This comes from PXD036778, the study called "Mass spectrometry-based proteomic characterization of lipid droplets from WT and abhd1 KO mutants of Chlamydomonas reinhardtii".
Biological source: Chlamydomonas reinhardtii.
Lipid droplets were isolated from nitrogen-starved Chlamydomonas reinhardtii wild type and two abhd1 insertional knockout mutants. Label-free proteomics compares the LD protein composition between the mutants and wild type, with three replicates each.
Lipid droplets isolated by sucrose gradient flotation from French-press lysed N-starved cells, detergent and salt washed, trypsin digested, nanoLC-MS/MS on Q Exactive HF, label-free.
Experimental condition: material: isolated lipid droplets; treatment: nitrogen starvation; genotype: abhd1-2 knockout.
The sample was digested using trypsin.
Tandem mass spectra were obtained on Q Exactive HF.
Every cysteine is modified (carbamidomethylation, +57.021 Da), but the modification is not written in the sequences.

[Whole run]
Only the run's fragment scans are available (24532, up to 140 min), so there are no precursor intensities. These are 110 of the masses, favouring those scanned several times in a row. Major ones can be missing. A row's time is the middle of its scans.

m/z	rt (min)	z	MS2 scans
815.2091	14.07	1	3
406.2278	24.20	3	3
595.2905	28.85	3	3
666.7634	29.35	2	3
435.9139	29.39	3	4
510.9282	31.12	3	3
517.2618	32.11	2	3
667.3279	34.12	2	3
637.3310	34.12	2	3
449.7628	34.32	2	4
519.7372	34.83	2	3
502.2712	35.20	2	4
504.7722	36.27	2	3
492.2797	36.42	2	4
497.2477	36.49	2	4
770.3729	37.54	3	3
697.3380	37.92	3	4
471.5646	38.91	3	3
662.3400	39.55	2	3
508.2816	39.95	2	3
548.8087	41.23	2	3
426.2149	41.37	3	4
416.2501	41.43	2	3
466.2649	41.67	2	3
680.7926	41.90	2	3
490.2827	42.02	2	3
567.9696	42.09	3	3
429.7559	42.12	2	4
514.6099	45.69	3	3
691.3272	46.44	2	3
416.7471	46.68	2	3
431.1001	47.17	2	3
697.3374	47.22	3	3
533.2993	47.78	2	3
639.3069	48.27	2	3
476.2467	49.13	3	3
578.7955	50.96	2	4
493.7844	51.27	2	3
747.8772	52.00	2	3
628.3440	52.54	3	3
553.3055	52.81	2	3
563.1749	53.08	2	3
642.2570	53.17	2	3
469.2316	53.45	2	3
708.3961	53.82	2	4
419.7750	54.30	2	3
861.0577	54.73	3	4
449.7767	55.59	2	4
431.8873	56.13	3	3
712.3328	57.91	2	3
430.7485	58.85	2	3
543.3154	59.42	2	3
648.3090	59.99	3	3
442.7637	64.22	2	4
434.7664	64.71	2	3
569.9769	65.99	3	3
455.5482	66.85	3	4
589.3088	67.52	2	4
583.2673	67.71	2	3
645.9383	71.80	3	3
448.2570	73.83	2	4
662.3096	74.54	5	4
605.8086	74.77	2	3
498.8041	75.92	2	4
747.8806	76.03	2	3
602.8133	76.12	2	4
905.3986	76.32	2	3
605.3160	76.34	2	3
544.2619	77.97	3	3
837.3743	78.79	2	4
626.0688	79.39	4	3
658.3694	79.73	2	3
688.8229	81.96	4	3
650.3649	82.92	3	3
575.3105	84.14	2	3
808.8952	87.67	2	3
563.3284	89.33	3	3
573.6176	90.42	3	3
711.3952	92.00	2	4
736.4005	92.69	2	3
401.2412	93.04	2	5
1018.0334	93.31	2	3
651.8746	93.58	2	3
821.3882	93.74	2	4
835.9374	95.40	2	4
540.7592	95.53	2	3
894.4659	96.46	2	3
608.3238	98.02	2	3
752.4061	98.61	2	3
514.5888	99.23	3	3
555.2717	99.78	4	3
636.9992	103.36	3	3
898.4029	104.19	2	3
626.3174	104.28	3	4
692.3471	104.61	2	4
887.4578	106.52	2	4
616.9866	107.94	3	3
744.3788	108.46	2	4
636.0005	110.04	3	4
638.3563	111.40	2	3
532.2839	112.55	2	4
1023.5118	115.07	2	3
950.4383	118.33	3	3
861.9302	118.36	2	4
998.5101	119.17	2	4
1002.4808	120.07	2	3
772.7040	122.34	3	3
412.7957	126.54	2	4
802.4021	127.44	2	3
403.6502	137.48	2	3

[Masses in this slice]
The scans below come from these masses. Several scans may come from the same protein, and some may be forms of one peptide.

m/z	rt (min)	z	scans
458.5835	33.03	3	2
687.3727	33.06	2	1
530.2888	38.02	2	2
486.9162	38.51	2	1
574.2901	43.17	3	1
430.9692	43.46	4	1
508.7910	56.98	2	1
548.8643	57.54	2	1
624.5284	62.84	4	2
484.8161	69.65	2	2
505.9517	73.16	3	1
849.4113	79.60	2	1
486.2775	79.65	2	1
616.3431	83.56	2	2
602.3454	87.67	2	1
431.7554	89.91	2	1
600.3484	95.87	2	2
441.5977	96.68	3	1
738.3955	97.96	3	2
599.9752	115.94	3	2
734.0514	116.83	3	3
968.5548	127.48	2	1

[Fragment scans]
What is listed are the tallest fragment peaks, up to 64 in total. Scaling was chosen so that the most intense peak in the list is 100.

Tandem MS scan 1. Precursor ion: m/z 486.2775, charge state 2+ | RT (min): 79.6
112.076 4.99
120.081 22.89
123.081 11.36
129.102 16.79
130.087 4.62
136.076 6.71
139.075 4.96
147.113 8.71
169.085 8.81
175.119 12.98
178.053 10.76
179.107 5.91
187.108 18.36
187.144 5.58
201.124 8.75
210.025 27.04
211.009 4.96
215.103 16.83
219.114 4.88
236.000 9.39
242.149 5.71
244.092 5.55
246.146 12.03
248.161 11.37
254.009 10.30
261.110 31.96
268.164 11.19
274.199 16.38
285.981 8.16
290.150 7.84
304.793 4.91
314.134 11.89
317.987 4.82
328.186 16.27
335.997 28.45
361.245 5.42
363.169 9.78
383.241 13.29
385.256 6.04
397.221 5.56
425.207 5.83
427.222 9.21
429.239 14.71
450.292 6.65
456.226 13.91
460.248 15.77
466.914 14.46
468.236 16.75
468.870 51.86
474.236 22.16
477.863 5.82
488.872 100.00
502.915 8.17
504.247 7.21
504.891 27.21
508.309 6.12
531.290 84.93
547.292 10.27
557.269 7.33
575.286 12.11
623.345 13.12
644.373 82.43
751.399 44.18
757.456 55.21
Labelled peaks:
  175.119 y(1) +R
  290.150 y(2) +D
  460.248 y(4) +GI
  531.290 y(5) +A
  644.373 y(6) +L
  757.456 y(7) +L
  215.103 b(2) +DV
  328.186 b(3) +L
  187.108 a(2)
  242.149 int(LAG)
Peptide candidates:
1) DVLLAGIDR - almost certain

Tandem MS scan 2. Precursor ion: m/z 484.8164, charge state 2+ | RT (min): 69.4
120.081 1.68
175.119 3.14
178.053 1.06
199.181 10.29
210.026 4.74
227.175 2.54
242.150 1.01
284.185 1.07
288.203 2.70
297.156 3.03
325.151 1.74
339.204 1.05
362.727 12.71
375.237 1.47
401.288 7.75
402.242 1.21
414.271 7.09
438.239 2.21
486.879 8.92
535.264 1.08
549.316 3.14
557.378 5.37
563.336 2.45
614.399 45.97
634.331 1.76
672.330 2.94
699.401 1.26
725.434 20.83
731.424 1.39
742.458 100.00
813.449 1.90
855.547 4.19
Labelled peaks:
  175.119 y(1) +R
  288.203 y(2) +L
  401.288 y(3) +L
  557.378 y(5) +GV
  614.399 y(6) +G
  742.458 y(7) +Q
  855.547 y(8) +I
  227.175 b(2) +LI
  725.434 y(7)-NH3
  199.181 a(2)
  242.150 int(IQ)
Peptide candidates:
1) LIQGGVLLR - almost certain

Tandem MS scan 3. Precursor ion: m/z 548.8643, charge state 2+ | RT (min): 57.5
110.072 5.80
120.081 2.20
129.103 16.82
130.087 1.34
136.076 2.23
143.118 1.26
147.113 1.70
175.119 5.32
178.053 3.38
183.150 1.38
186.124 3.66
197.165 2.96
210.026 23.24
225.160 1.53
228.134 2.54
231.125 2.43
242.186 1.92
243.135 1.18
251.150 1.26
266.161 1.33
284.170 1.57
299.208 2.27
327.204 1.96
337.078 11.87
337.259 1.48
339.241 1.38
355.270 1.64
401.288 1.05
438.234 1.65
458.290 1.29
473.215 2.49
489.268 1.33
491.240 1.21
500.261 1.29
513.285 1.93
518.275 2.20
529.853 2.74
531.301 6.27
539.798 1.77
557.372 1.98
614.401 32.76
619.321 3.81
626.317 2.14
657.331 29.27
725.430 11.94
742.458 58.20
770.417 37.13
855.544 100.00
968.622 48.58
Against scan 2, the neutral mass is about 128.10 Da heavier. Shared peaks include that scan's y(1), y(3), y(5), y(6), y(7) and y(8). Shifted by that mass: that scan's b(2) to 355.270 (b(3) here).
Labelled peaks:
  175.119 y(1) +R
  401.288 y(3) +LL
  557.372 y(5) +GV
  614.401 y(6) +G
  742.458 y(7) +Q
  855.544 y(8) +I
  968.622 y(9) +L
  242.186 b(2) +KL
  355.270 b(3) +I
  725.430 y(7)-NH3
  225.160 b(2)-NH3
  337.259 b(3)-H2O
  327.204 int(GGVL)
Peptide candidates:
1) KLIQGGVLLR - almost certain

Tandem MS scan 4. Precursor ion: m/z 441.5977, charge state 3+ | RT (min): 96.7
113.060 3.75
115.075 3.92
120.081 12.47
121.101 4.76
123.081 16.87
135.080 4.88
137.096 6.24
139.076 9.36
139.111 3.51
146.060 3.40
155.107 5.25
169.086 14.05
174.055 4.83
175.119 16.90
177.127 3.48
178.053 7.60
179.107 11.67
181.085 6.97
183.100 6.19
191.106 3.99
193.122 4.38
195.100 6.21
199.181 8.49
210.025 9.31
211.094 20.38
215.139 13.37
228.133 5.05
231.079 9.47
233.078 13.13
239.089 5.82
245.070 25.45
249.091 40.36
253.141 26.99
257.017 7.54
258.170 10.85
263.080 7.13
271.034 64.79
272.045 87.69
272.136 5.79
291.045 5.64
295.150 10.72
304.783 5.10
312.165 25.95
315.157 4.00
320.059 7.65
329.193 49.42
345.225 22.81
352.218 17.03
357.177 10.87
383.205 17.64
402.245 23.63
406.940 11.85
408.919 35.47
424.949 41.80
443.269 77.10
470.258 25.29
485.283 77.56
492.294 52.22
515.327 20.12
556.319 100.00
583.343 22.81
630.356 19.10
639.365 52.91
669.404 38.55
Labelled peaks:
  175.119 y(1) +R
  329.193 y(3) +PG
  485.283 y(5) +GV
  556.319 y(6) +A
  669.404 y(7) +L
  470.258 b(4)
  583.343 b(5) +I
  312.165 y(3)-NH3
  199.181 a(2)
  228.133 int(AGV)
  357.177 int(IEN)
Peptide candidates:
1) LIENIALAGVPGR - almost certain

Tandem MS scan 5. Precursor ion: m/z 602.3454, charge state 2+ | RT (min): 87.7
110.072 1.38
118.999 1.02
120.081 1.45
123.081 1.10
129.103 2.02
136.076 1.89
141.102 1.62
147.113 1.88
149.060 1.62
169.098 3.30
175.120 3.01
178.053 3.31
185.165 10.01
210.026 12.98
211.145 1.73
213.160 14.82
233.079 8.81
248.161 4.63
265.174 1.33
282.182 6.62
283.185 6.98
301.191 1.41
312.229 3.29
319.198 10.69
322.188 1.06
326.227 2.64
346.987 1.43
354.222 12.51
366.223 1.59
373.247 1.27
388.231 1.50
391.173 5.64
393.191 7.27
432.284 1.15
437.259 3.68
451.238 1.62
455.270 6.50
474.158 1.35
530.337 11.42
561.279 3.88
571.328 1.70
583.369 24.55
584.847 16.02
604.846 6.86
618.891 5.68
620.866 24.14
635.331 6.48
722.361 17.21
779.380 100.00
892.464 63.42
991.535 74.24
Labelled peaks:
  175.120 y(1) +R
  388.231 y(4) +AAA
  635.331 y(6) +GW[Trp->Kynurenin]
  722.361 y(7) +S
  779.380 y(8) +G
  892.464 y(9) +L
  991.535 y(10) +V
  213.160 b(2) +LV
  312.229 b(3) +V
  561.279 y(5)-NH3
  185.165 a(2)
Peptide candidates:
1) LVVLGSGW[Trp->Kynurenin]AAAR - highly likely

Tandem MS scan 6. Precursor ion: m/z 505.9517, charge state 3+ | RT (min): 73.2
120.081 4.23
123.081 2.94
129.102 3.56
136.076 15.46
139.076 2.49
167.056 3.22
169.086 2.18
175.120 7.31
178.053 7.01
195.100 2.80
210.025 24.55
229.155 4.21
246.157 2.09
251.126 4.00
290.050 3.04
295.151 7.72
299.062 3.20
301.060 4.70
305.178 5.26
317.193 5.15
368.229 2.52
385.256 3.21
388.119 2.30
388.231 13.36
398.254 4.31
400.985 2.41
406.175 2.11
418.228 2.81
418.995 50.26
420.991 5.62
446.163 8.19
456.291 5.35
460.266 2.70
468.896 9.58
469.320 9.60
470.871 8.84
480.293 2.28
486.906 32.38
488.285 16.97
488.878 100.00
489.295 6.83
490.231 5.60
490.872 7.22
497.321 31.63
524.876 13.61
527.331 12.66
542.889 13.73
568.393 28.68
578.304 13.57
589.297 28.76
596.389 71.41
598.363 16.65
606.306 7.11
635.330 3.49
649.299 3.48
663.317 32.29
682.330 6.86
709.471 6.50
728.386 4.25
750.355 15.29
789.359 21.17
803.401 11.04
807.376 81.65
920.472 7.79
Labelled peaks:
  175.120 y(1) +R
  246.157 y(2) +A
  317.193 y(3) +A
  388.231 y(4) +A
  606.306 y(5) +W[Dioxidation]
  663.317 y(6) +G
  750.355 y(7) +S
  807.376 y(8) +G
  398.254 b(3) +QRL
  497.321 b(4) +V
  596.389 b(5) +V
  709.471 b(6) +L
  789.359 y(8)-H2O
  480.293 b(4)-NH3
  568.393 a(5)
Peptide candidates:
1) QRLVVLGSGW[Dioxidation]AAAR - highly likely

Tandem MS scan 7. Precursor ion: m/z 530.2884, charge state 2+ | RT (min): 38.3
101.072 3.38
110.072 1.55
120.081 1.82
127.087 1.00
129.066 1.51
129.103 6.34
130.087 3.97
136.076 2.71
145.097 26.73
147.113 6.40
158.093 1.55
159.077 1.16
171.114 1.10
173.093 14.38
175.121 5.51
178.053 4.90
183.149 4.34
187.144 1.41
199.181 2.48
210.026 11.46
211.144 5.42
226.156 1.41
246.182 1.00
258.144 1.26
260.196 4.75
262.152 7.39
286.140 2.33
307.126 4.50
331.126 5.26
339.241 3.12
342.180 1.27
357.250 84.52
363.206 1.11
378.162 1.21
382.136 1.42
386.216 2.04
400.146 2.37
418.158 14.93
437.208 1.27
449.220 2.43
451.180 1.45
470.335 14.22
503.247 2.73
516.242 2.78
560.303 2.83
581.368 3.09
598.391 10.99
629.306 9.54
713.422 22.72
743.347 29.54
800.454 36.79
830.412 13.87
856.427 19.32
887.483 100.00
Labelled peaks:
  147.113 y(1) +K
  260.196 y(2) +L
  357.250 y(3) +P
  470.335 y(4) +L
  598.391 y(5) +Q
  713.422 y(6) +D
  800.454 y(7) +S
  887.483 y(8) +S
  173.093 b(2) +TA
  129.103 y(1)-H2O
  130.087 y(1)-NH3
  339.241 y(3)-H2O
  581.368 y(5)-NH3
  145.097 a(2)
  159.077 int(AS)
  183.149 int(LP-CO)
  211.144 int(LP)
  331.126 int(SDQ)
  418.158 int(SSDQ)
  101.072 imm Q
Peptide candidates:
1) TASSDQLPLK - almost certain

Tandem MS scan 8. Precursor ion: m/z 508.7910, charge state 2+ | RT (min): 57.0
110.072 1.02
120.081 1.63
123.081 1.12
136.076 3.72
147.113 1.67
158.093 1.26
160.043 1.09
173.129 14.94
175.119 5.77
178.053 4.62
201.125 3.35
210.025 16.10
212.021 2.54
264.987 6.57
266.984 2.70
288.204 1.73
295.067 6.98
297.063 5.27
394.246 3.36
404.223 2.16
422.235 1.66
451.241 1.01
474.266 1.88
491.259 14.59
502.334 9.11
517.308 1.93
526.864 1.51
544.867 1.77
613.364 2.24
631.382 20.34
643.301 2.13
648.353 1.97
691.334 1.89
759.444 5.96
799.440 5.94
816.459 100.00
Labelled peaks:
  175.119 y(1) +R
  288.204 y(2) +L
  502.334 y(4) +TL
  631.382 y(5) +E
  759.444 y(6) +Q
  816.459 y(7) +G
  201.125 b(2) +SL
  158.093 y(1)-NH3
  613.364 y(5)-H2O
  799.440 y(7)-NH3
  173.129 a(2)
Peptide candidates:
1) SLGQETLLR - almost certain

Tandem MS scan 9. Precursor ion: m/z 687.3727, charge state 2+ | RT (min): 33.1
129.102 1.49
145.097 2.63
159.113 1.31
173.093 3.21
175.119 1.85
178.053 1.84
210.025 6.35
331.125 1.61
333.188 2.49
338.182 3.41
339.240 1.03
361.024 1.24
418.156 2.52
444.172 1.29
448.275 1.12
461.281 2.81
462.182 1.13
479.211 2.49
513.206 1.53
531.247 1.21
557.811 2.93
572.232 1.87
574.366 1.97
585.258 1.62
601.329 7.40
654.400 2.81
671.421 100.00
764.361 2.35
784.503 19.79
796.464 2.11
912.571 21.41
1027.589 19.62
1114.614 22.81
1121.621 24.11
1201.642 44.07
Relative to scan 7, the neutral mass is about 314.17 Da heavier. The peaks in common include scan 7's b(2). Shifted by that mass: that scan's y(1) to 461.281 (y(4) here), y(2) to 574.366 (y(5) here), y(3) to 671.421 (y(6) here), y(4) to 784.503 (y(7) here), y(5) to 912.571 (y(8) here).
Labelled peaks:
  175.119 y(1) +R
  333.188 y(3) +TG
  461.281 y(4) +K
  574.366 y(5) +L
  671.421 y(6) +P
  784.503 y(7) +L
  912.571 y(8) +Q
  1027.589 y(9) +D
  1114.614 y(10) +S
  557.811 y(10)²⁺
  1201.642 y(11) +S
  601.329 y(11)²⁺
  173.093 b(2) +TA
  462.182 b(5) +SSD
  654.400 y(6)-NH3
  448.275 y(8)-NH3²⁺
  444.172 b(5)-H2O
  572.232 b(6)-H2O
  145.097 a(2)
  331.125 int(SDQ)
  339.240 int(PLK)
  418.156 int(SSDQ)
Peptide candidates:
1) TASSDQLPLKTGR - almost certain

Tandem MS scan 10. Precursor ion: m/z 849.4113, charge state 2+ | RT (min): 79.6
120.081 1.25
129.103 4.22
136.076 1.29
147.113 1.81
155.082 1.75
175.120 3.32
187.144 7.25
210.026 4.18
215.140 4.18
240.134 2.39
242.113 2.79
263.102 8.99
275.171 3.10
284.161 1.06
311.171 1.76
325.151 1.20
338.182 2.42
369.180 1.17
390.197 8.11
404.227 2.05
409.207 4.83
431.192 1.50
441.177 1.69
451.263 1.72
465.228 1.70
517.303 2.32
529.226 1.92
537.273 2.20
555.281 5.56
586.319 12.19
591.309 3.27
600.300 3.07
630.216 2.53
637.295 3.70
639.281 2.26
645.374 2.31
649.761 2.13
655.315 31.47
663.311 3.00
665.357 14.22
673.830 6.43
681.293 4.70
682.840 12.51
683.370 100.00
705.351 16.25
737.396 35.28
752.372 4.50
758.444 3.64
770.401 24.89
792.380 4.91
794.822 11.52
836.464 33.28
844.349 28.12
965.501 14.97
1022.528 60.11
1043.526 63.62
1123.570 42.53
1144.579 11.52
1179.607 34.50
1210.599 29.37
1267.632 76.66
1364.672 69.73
Labelled peaks:
  175.120 y(1) +R
  338.182 y(2) +Y
  451.263 y(3) +L
  737.396 y(6) +SAQ
  836.464 y(7) +V
  965.501 y(8) +E
  1022.528 y(9) +G
  1123.570 y(10) +T
  1210.599 y(11) +S
  1267.632 y(12) +G
  1364.672 y(13) +P
  682.840 y(13)²⁺
  263.102 b(2) +FD
  431.192 b(4) +AP
  673.830 y(13)-H2O²⁺
  844.349 b(9)-H2O
  155.082 int(PG)
  242.113 int(PGS)
  529.226 int(PGSTGE)
  120.081 imm F
  136.076 imm Y
Peptide candidates:
1) FDAPGSTGEVSAQLYR - almost certain

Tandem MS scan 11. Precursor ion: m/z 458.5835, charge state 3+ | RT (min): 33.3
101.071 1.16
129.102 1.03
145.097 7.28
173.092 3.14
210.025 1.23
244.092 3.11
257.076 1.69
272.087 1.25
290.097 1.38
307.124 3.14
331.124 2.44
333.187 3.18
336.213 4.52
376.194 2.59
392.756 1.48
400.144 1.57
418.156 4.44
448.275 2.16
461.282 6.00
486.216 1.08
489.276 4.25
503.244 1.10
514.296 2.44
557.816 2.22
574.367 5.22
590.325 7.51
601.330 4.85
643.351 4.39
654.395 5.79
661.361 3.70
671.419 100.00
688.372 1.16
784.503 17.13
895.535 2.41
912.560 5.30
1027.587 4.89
Same neutral mass as scan 9, in a different charge state and at about the same time. Recurring here: scan 9's y(4), y(5), y(6), y(7), y(8), y(9), y(10)²⁺ and y(11)²⁺.
Labelled peaks:
  333.187 y(3) +TGR
  461.282 y(4) +K
  574.367 y(5) +L
  671.419 y(6) +P
  336.213 y(6)²⁺
  784.503 y(7) +L
  392.756 y(7)²⁺
  912.560 y(8) +Q
  1027.587 y(9) +D
  514.296 y(9)²⁺
  557.816 y(10)²⁺ +S
  601.330 y(11)²⁺ +S
  173.092 b(2) +TA
  654.395 y(6)-NH3
  895.535 y(8)-NH3
  448.275 y(8)-NH3²⁺
  145.097 a(2)
  244.092 int(DQ)
  272.087 int(SSD-H2O)
  290.097 int(SSD)
  331.124 int(SDQ)
  418.156 int(SSDQ)
  101.071 imm Q
Peptide candidates:
1) TASSDQLPLKTGR - almost certain

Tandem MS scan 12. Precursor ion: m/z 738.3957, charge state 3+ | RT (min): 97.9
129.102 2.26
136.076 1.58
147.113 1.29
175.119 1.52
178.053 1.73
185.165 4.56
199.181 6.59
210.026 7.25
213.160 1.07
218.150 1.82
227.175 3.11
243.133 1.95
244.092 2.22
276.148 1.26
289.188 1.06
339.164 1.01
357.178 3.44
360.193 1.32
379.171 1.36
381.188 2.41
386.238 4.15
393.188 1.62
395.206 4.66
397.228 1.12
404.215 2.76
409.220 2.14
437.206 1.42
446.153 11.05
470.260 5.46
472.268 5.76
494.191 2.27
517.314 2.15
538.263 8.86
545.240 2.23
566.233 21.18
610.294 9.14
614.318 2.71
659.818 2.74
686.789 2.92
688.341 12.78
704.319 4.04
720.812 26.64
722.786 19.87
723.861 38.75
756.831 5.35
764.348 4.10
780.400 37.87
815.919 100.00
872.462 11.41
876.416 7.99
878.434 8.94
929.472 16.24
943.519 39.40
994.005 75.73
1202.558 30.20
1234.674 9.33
Labelled peaks:
  175.119 y(1) +R
  409.220 y(3) +FS
  538.263 y(4) +E
  610.294 y(10)²⁺
  688.341 y(12)²⁺ +GV
  723.861 y(13)²⁺ +A
  780.400 y(14)²⁺ +L
  815.919 y(15)²⁺ +A
  872.462 y(16)²⁺ +I
  929.472 y(17)²⁺ +N
  994.005 y(18)²⁺ +E
  227.175 b(2) +LI
  470.260 b(4) +EN
  1202.558 y(10)-NH3
  199.181 a(2)
  243.133 int(IE)
  244.092 int(EN)
  339.164 int(IEN-H2O)
  357.178 int(IEN)
Peptide candidates:
1) LIENIALAGVPGRQQDEFSR - almost certain

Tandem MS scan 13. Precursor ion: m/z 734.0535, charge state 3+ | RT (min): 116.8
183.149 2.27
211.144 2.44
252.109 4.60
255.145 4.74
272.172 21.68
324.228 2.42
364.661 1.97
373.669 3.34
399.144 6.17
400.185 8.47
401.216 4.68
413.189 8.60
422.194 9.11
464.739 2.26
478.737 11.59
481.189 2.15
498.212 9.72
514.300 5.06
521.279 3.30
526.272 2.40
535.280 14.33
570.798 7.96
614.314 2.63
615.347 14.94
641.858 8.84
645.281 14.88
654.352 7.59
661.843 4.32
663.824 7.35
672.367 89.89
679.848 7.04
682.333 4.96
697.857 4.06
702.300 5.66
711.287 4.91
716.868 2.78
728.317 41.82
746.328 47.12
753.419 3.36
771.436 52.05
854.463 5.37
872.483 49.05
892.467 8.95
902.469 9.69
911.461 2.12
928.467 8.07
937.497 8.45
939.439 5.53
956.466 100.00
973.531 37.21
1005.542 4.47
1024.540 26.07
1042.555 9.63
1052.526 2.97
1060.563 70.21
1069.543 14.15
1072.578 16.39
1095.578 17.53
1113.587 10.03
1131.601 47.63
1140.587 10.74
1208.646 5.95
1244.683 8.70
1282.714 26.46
Labelled peaks:
  272.172 y(2) +PR
  401.216 y(3) +E
  514.300 y(4) +L
  615.347 y(5) +T
  672.367 y(6) +G
  771.436 y(7) +V
  872.483 y(8) +T
  973.531 y(9) +T
  1060.563 y(10) +S
  1131.601 y(11) +A
  1244.683 y(12) +L
  252.109 b(2) +NH
  399.144 b(3) +M[Oxidation]
  498.212 b(4) +V
  645.281 b(5) +F
  746.328 b(6) +T
  373.669 b(6)²⁺
  422.194 b(7)²⁺ +P
  956.466 b(8) +L
  478.737 b(8)²⁺
  1069.543 b(9) +L
  535.280 b(9)²⁺
  1140.587 b(10) +A
  570.798 b(10)²⁺
  614.314 b(11)²⁺ +S
  255.145 y(2)-NH3
  654.352 y(6)-H2O
  753.419 y(7)-H2O
  1042.555 y(10)-H2O
  1113.587 y(11)-H2O
  481.189 b(4)-NH3
  682.333 b(6)-CH4SO
  728.317 b(6)-H2O
  364.661 b(6)-H2O²⁺
  413.189 b(7)-H2O²⁺
  892.467 b(8)-CH4SO
  939.439 b(8)-NH3
  1052.526 b(9)-NH3
  526.272 b(9)-H2O²⁺
  928.467 a(8)
  183.149 int(PL-CO)
  211.144 int(PL)
  324.228 int(PLL)
Peptide candidates:
1) NHM[Oxidation]VFTPLLASTTVGTLEPR - almost certain

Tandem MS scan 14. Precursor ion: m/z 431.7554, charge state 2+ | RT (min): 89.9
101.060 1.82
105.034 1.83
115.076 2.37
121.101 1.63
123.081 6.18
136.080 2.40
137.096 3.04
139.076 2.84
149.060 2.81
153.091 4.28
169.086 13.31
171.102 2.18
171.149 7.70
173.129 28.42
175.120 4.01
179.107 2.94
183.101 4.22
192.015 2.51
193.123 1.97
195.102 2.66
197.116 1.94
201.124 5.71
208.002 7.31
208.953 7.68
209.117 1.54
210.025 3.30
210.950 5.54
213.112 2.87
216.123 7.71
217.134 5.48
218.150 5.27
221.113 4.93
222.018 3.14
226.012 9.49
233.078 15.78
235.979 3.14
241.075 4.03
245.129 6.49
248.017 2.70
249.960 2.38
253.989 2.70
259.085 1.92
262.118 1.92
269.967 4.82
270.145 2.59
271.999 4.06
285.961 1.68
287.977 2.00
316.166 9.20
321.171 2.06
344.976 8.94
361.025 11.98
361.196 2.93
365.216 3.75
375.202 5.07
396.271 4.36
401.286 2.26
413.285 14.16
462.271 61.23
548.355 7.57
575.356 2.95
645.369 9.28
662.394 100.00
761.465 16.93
Labelled peaks:
  218.150 y(2) +AK
  365.216 y(3) +F
  462.271 y(4) +P
  575.356 y(5) +L
  662.394 y(6) +S
  201.124 b(2) +SL
  645.369 b(6)
  270.145 b(3)-H2O
  173.129 a(2)
  217.134 int(PF-CO)
  245.129 int(PF)
  316.166 int(PFA)
Peptide candidates:
1) SLSLPFAK - highly likely

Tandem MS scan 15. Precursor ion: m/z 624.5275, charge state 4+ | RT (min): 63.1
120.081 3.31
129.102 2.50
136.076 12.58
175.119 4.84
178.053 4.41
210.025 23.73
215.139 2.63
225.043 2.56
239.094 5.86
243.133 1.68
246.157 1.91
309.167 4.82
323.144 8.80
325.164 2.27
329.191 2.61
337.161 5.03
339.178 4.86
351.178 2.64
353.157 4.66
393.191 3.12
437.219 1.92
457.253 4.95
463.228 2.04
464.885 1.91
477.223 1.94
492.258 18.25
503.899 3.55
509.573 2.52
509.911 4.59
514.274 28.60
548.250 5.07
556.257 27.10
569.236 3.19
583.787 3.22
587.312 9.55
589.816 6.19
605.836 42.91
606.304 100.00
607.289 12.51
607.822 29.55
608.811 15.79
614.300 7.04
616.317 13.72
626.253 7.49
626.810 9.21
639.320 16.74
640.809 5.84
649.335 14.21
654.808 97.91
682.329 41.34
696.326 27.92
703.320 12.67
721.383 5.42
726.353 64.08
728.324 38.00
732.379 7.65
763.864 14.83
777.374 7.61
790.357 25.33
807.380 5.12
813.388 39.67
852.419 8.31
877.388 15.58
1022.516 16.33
Labelled peaks: nothing assigned
Peptide candidates: no reliable match

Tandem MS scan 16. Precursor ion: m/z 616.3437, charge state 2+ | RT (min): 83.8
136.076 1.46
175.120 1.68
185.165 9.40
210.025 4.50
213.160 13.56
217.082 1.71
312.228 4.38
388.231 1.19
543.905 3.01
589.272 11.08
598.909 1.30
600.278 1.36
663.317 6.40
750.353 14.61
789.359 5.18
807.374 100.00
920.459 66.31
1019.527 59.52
Relative to scan 6, the neutral mass is about 284.16 Da lighter. Recurring here: that scan's y(1), y(4), y(6), y(7) and y(8). Moved by the same mass: that scan's b(4) to 213.160 (b(2) here), b(5) to 312.228 (b(3) here).
Labelled peaks:
  175.120 y(1) +R
  388.231 y(4) +AAA
  663.317 y(6) +GW[Dioxidation]
  750.353 y(7) +S
  807.374 y(8) +G
  920.459 y(9) +L
  1019.527 y(10) +V
  213.160 b(2) +LV
  312.228 b(3) +V
  589.272 y(5)-NH3
  789.359 y(8)-H2O
  185.165 a(2)
Peptide candidates:
1) LVVLGSGW[Dioxidation]AAAR - highly likely

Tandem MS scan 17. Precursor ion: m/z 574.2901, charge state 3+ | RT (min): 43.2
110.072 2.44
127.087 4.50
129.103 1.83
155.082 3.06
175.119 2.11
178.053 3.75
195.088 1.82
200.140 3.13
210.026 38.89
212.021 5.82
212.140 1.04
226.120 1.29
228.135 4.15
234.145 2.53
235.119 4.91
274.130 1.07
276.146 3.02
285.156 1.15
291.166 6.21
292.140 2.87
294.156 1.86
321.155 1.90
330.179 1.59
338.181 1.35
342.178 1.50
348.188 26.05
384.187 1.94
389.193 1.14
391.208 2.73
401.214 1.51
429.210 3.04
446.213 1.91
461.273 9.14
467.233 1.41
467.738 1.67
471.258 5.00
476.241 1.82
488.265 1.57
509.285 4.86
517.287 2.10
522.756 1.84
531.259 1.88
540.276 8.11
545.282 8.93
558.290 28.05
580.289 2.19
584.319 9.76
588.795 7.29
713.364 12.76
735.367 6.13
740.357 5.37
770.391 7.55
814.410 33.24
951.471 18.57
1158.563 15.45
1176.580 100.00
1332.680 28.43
Labelled peaks:
  175.119 y(1) +R
  338.181 y(2) +Y
  584.319 y(4) +FV
  713.364 y(5) +E
  814.410 y(6) +T
  951.471 y(7) +H
  476.241 y(7)²⁺
  1176.580 y(9) +PQ
  588.795 y(9)²⁺
  1332.680 y(11) +GV
  735.367 y(12)²⁺ +H
  155.082 b(2) +GP
  389.193 b(4) +PH
  446.213 b(5) +G
  545.282 b(6) +V
  770.391 b(8) +PQ
  321.155 y(2)-NH3
  467.233 y(7)-H2O²⁺
  531.259 y(8)-H2O²⁺
  1158.563 y(9)-H2O
  127.087 a(2)
  517.287 a(6)
  195.088 int(HG)
  226.120 int(PQ)
  235.119 int(PH)
  292.140 int(PHG)
  294.156 int(HGV)
  391.208 int(PHGV)
  488.265 int(PPHGV)
  110.072 imm H
  467.738 y(7)-H2O²⁺ 13C
Peptide candidates:
1) GPPHGVPQHTEFVYR - almost certain

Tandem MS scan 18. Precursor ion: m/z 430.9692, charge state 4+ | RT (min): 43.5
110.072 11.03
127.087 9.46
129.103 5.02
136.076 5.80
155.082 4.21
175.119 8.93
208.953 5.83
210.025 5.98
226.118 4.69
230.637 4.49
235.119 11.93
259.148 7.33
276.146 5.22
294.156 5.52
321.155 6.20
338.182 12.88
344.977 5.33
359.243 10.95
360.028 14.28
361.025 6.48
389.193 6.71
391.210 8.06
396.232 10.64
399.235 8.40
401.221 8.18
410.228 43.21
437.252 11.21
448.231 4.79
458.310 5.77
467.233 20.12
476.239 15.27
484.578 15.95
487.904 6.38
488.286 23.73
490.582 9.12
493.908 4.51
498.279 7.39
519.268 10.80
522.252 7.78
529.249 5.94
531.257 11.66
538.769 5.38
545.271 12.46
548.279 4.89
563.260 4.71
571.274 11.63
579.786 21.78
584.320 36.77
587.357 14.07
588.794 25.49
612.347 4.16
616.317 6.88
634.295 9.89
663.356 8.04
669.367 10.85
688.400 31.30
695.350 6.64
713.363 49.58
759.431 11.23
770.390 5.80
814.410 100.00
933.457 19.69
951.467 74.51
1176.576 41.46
The same neutral mass as scan 17, in a different charge state and at about the same time. Recurring here: scan 17's y(2), y(4), y(5), y(6), y(7), y(7)²⁺, y(9) and y(9)²⁺.
Labelled peaks:
  175.119 y(1) +R
  338.182 y(2) +Y
  437.252 y(3) +V
  584.320 y(4) +F
  713.363 y(5) +E
  814.410 y(6) +T
  951.467 y(7) +H
  476.239 y(7)²⁺
  1176.576 y(9) +PQ
  588.794 y(9)²⁺
  490.582 y(12)³⁺ +HGV
  155.082 b(2) +GP
  389.193 b(4) +PH
  770.390 b(8)
  321.155 y(2)-NH3
  695.350 y(5)-H2O
  933.457 y(7)-H2O
  467.233 y(7)-H2O²⁺
  531.257 y(8)-H2O²⁺
  579.786 y(9)-H2O²⁺
  634.295 b(12)-NH3²⁺
  127.087 a(2)
  226.118 int(PQ)
  235.119 int(PH)
  294.156 int(HGV)
  391.210 int(PHGV)
  616.317 int(PHGVPQ)
  110.072 imm H
  136.076 imm Y
Peptide candidates:
1) GPPHGVPQHTEFVYR - almost certain

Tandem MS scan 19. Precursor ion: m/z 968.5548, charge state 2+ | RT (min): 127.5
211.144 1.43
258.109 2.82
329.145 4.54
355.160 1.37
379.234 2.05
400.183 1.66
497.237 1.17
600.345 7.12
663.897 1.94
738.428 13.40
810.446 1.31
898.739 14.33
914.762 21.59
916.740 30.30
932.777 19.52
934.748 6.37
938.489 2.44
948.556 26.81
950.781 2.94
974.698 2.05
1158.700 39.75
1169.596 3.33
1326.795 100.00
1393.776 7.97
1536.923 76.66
Labelled peaks:
  738.428 y(8)
  948.556 y(10) +PL
  1158.700 y(12) +PL
  1326.795 y(14) +PA
  663.897 y(14)²⁺
  1536.923 y(16) +PL
  258.109 b(3) +DAA
  329.145 b(4) +A
  400.183 b(5) +A
  497.237 b(6) +P
  211.144 int(PL)
  379.234 int(APLP)
Peptide candidates:
1) DAAAAPLPAPLPLPGPAGALR - highly likely

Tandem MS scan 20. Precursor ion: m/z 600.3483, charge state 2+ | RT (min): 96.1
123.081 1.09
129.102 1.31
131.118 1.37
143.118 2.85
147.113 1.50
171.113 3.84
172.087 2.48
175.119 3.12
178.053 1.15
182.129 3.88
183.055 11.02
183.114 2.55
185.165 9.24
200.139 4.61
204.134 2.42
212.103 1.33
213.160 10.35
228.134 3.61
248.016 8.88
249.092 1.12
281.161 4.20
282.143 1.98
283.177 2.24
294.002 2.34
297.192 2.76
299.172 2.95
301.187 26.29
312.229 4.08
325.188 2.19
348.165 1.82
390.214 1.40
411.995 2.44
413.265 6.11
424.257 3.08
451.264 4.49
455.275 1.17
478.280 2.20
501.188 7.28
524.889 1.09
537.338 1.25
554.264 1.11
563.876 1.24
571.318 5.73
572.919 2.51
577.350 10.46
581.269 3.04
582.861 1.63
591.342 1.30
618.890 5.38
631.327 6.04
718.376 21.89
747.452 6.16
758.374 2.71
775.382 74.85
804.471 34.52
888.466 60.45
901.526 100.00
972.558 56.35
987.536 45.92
Against scan 5, the neutral mass is about 3.99 Da lighter. Shared peaks include scan 5's b(2), b(3) and y(1). Shifted by that mass: scan 5's y(6) to 631.327, y(8) to 775.382, y(9) to 888.466, y(10) to 987.536.
Labelled peaks:
  175.119 y(1) +R
  631.327 y(6)
  775.382 y(8) +GS
  888.466 y(9) +L
  987.536 y(10) +V
  213.160 b(2) +LV
  312.229 b(3) +V
  185.165 a(2)
  591.342 prec-H2O²⁺
Peptide candidates:
1) LVVLGSGWAAAR - almost certain

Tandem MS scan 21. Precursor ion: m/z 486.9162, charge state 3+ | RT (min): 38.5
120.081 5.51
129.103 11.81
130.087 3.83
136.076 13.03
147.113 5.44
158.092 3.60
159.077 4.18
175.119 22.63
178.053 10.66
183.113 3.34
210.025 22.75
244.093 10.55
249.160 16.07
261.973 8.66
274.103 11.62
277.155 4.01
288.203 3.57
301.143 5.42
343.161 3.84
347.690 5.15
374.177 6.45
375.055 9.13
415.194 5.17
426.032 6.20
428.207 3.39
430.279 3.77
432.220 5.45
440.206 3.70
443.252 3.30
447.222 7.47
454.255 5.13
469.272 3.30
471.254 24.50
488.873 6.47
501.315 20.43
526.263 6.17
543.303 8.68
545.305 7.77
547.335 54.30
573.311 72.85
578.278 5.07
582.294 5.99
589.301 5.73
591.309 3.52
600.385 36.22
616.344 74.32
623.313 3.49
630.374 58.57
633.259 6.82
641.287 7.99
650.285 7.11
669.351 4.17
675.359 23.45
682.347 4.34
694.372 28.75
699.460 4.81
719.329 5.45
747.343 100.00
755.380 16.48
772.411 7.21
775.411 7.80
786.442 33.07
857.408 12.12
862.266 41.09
Labelled peaks:
  175.119 y(1) +R
  432.220 y(3) +QE
  650.285 y(4) +W[Dioxidation]
  747.343 y(5) +P
  374.177 y(5)²⁺
  471.254 b(4)
  158.092 y(1)-NH3
  415.194 y(3)-NH3
  633.259 y(4)-NH3
Peptide candidates:
1) LKNDIQPW[Dioxidation]QER - highly likely

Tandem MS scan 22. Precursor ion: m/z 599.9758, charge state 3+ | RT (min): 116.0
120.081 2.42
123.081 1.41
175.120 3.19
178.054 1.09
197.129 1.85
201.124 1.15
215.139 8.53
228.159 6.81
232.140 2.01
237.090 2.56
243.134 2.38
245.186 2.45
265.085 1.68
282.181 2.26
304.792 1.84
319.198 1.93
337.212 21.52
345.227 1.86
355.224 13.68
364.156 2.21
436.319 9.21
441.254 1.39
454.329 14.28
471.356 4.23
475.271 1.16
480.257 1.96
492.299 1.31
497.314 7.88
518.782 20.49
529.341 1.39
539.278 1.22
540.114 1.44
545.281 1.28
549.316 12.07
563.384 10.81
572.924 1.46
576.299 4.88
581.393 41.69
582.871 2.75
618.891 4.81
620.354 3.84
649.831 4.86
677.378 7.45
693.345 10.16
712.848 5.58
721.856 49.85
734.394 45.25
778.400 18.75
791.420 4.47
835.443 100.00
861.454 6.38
Labelled peaks:
  175.120 y(1) +R
  480.257 y(4) +YAA
  518.782 y(9)²⁺
  576.299 y(10)²⁺ +D
  649.831 y(11)²⁺ +F
  693.345 y(12)²⁺ +S
  721.856 y(13)²⁺ +G
  778.400 y(14)²⁺ +L
  243.134 b(2) +EL
  861.454 y(7)-NH3
  712.848 y(13)-H2O²⁺
  215.139 a(2)
  120.081 imm F
Peptide candidates:
1) ELLGSFDASLREYAAR - almost certain

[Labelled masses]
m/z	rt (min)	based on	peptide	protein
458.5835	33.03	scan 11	TASSDQLPLKTGR	NADH:ubiquinone reductase (non-electrogenic) (A0A2K3CWA6)
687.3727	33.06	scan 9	TASSDQLPLKTGR	NADH:ubiquinone reductase (non-electrogenic) (A0A2K3CWA6)
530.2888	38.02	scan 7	TASSDQLPLK	NADH:ubiquinone reductase (non-electrogenic) (A0A2K3CWA6)
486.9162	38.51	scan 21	LKNDIQPW[Dioxidation]QER	psbC
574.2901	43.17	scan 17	GPPHGVPQHTEFVYR	NADH:ubiquinone reductase (non-electrogenic) (A0A2K3CWA6)
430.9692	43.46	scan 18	GPPHGVPQHTEFVYR	NADH:ubiquinone reductase (non-electrogenic) (A0A2K3CWA6)
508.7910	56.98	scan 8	SLGQETLLR	FAS1 domain-containing protein (A0A2K3CS22)
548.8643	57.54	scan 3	KLIQGGVLLR	NADH:ubiquinone reductase (non-electrogenic) (A0A2K3CWA6)
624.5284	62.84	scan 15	unknown	-
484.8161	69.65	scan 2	LIQGGVLLR	NADH:ubiquinone reductase (non-electrogenic) (A0A2K3CWA6)
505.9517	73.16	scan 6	QRLVVLGSGW[Dioxidation]AAAR	NADH:ubiquinone reductase (non-electrogenic) (A0A2K3CWA6)
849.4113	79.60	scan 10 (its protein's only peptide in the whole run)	FDAPGSTGEVSAQLYR	Ammonium transporter (A8J1H0) (rests on one peptide)
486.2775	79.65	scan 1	DVLLAGIDR	Uncharacterized protein (A0A2K3DAN2)
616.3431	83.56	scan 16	LVVLGSGW[Dioxidation]AAAR	NADH:ubiquinone reductase (non-electrogenic) (A0A2K3CWA6)
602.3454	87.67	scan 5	LVVLGSGW[Trp->Kynurenin]AAAR	NADH:ubiquinone reductase (non-electrogenic) (A0A2K3CWA6)
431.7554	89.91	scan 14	SLSLPFAK	NADH:ubiquinone reductase (non-electrogenic) (A0A2K3CWA6)
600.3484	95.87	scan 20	LVVLGSGWAAAR	NADH:ubiquinone reductase (non-electrogenic) (A0A2K3CWA6)
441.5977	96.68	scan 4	LIENIALAGVPGR	NADH:ubiquinone reductase (non-electrogenic) (A0A2K3CWA6)
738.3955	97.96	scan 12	LIENIALAGVPGRQQDEFSR	NADH:ubiquinone reductase (non-electrogenic) (A0A2K3CWA6)
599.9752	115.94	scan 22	ELLGSFDASLREYAAR	NADH:ubiquinone reductase (non-electrogenic) (A0A2K3CWA6)
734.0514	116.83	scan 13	NHM[Oxidation]VFTPLLASTTVGTLEPR	NADH:ubiquinone reductase (non-electrogenic) (A0A2K3CWA6)
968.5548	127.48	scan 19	DAAAAPLPAPLPLPGPAGALR	VASt domain-containing protein (A0A2K3CT59)

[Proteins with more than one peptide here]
- Scans 2, 3, 4, 5, 6, 7, 9, 11, 12, 13, 14, 16, 17, 18, 20 and 22: 12 peptides of NADH:ubiquinone reductase (non-electrogenic) (CHLRE_16g691552v5, A0A2K3CWA6). These scans cover residues 57-83, 102-121, 209-228, 276-301, 338-345 and 459-473 of its 543 residues.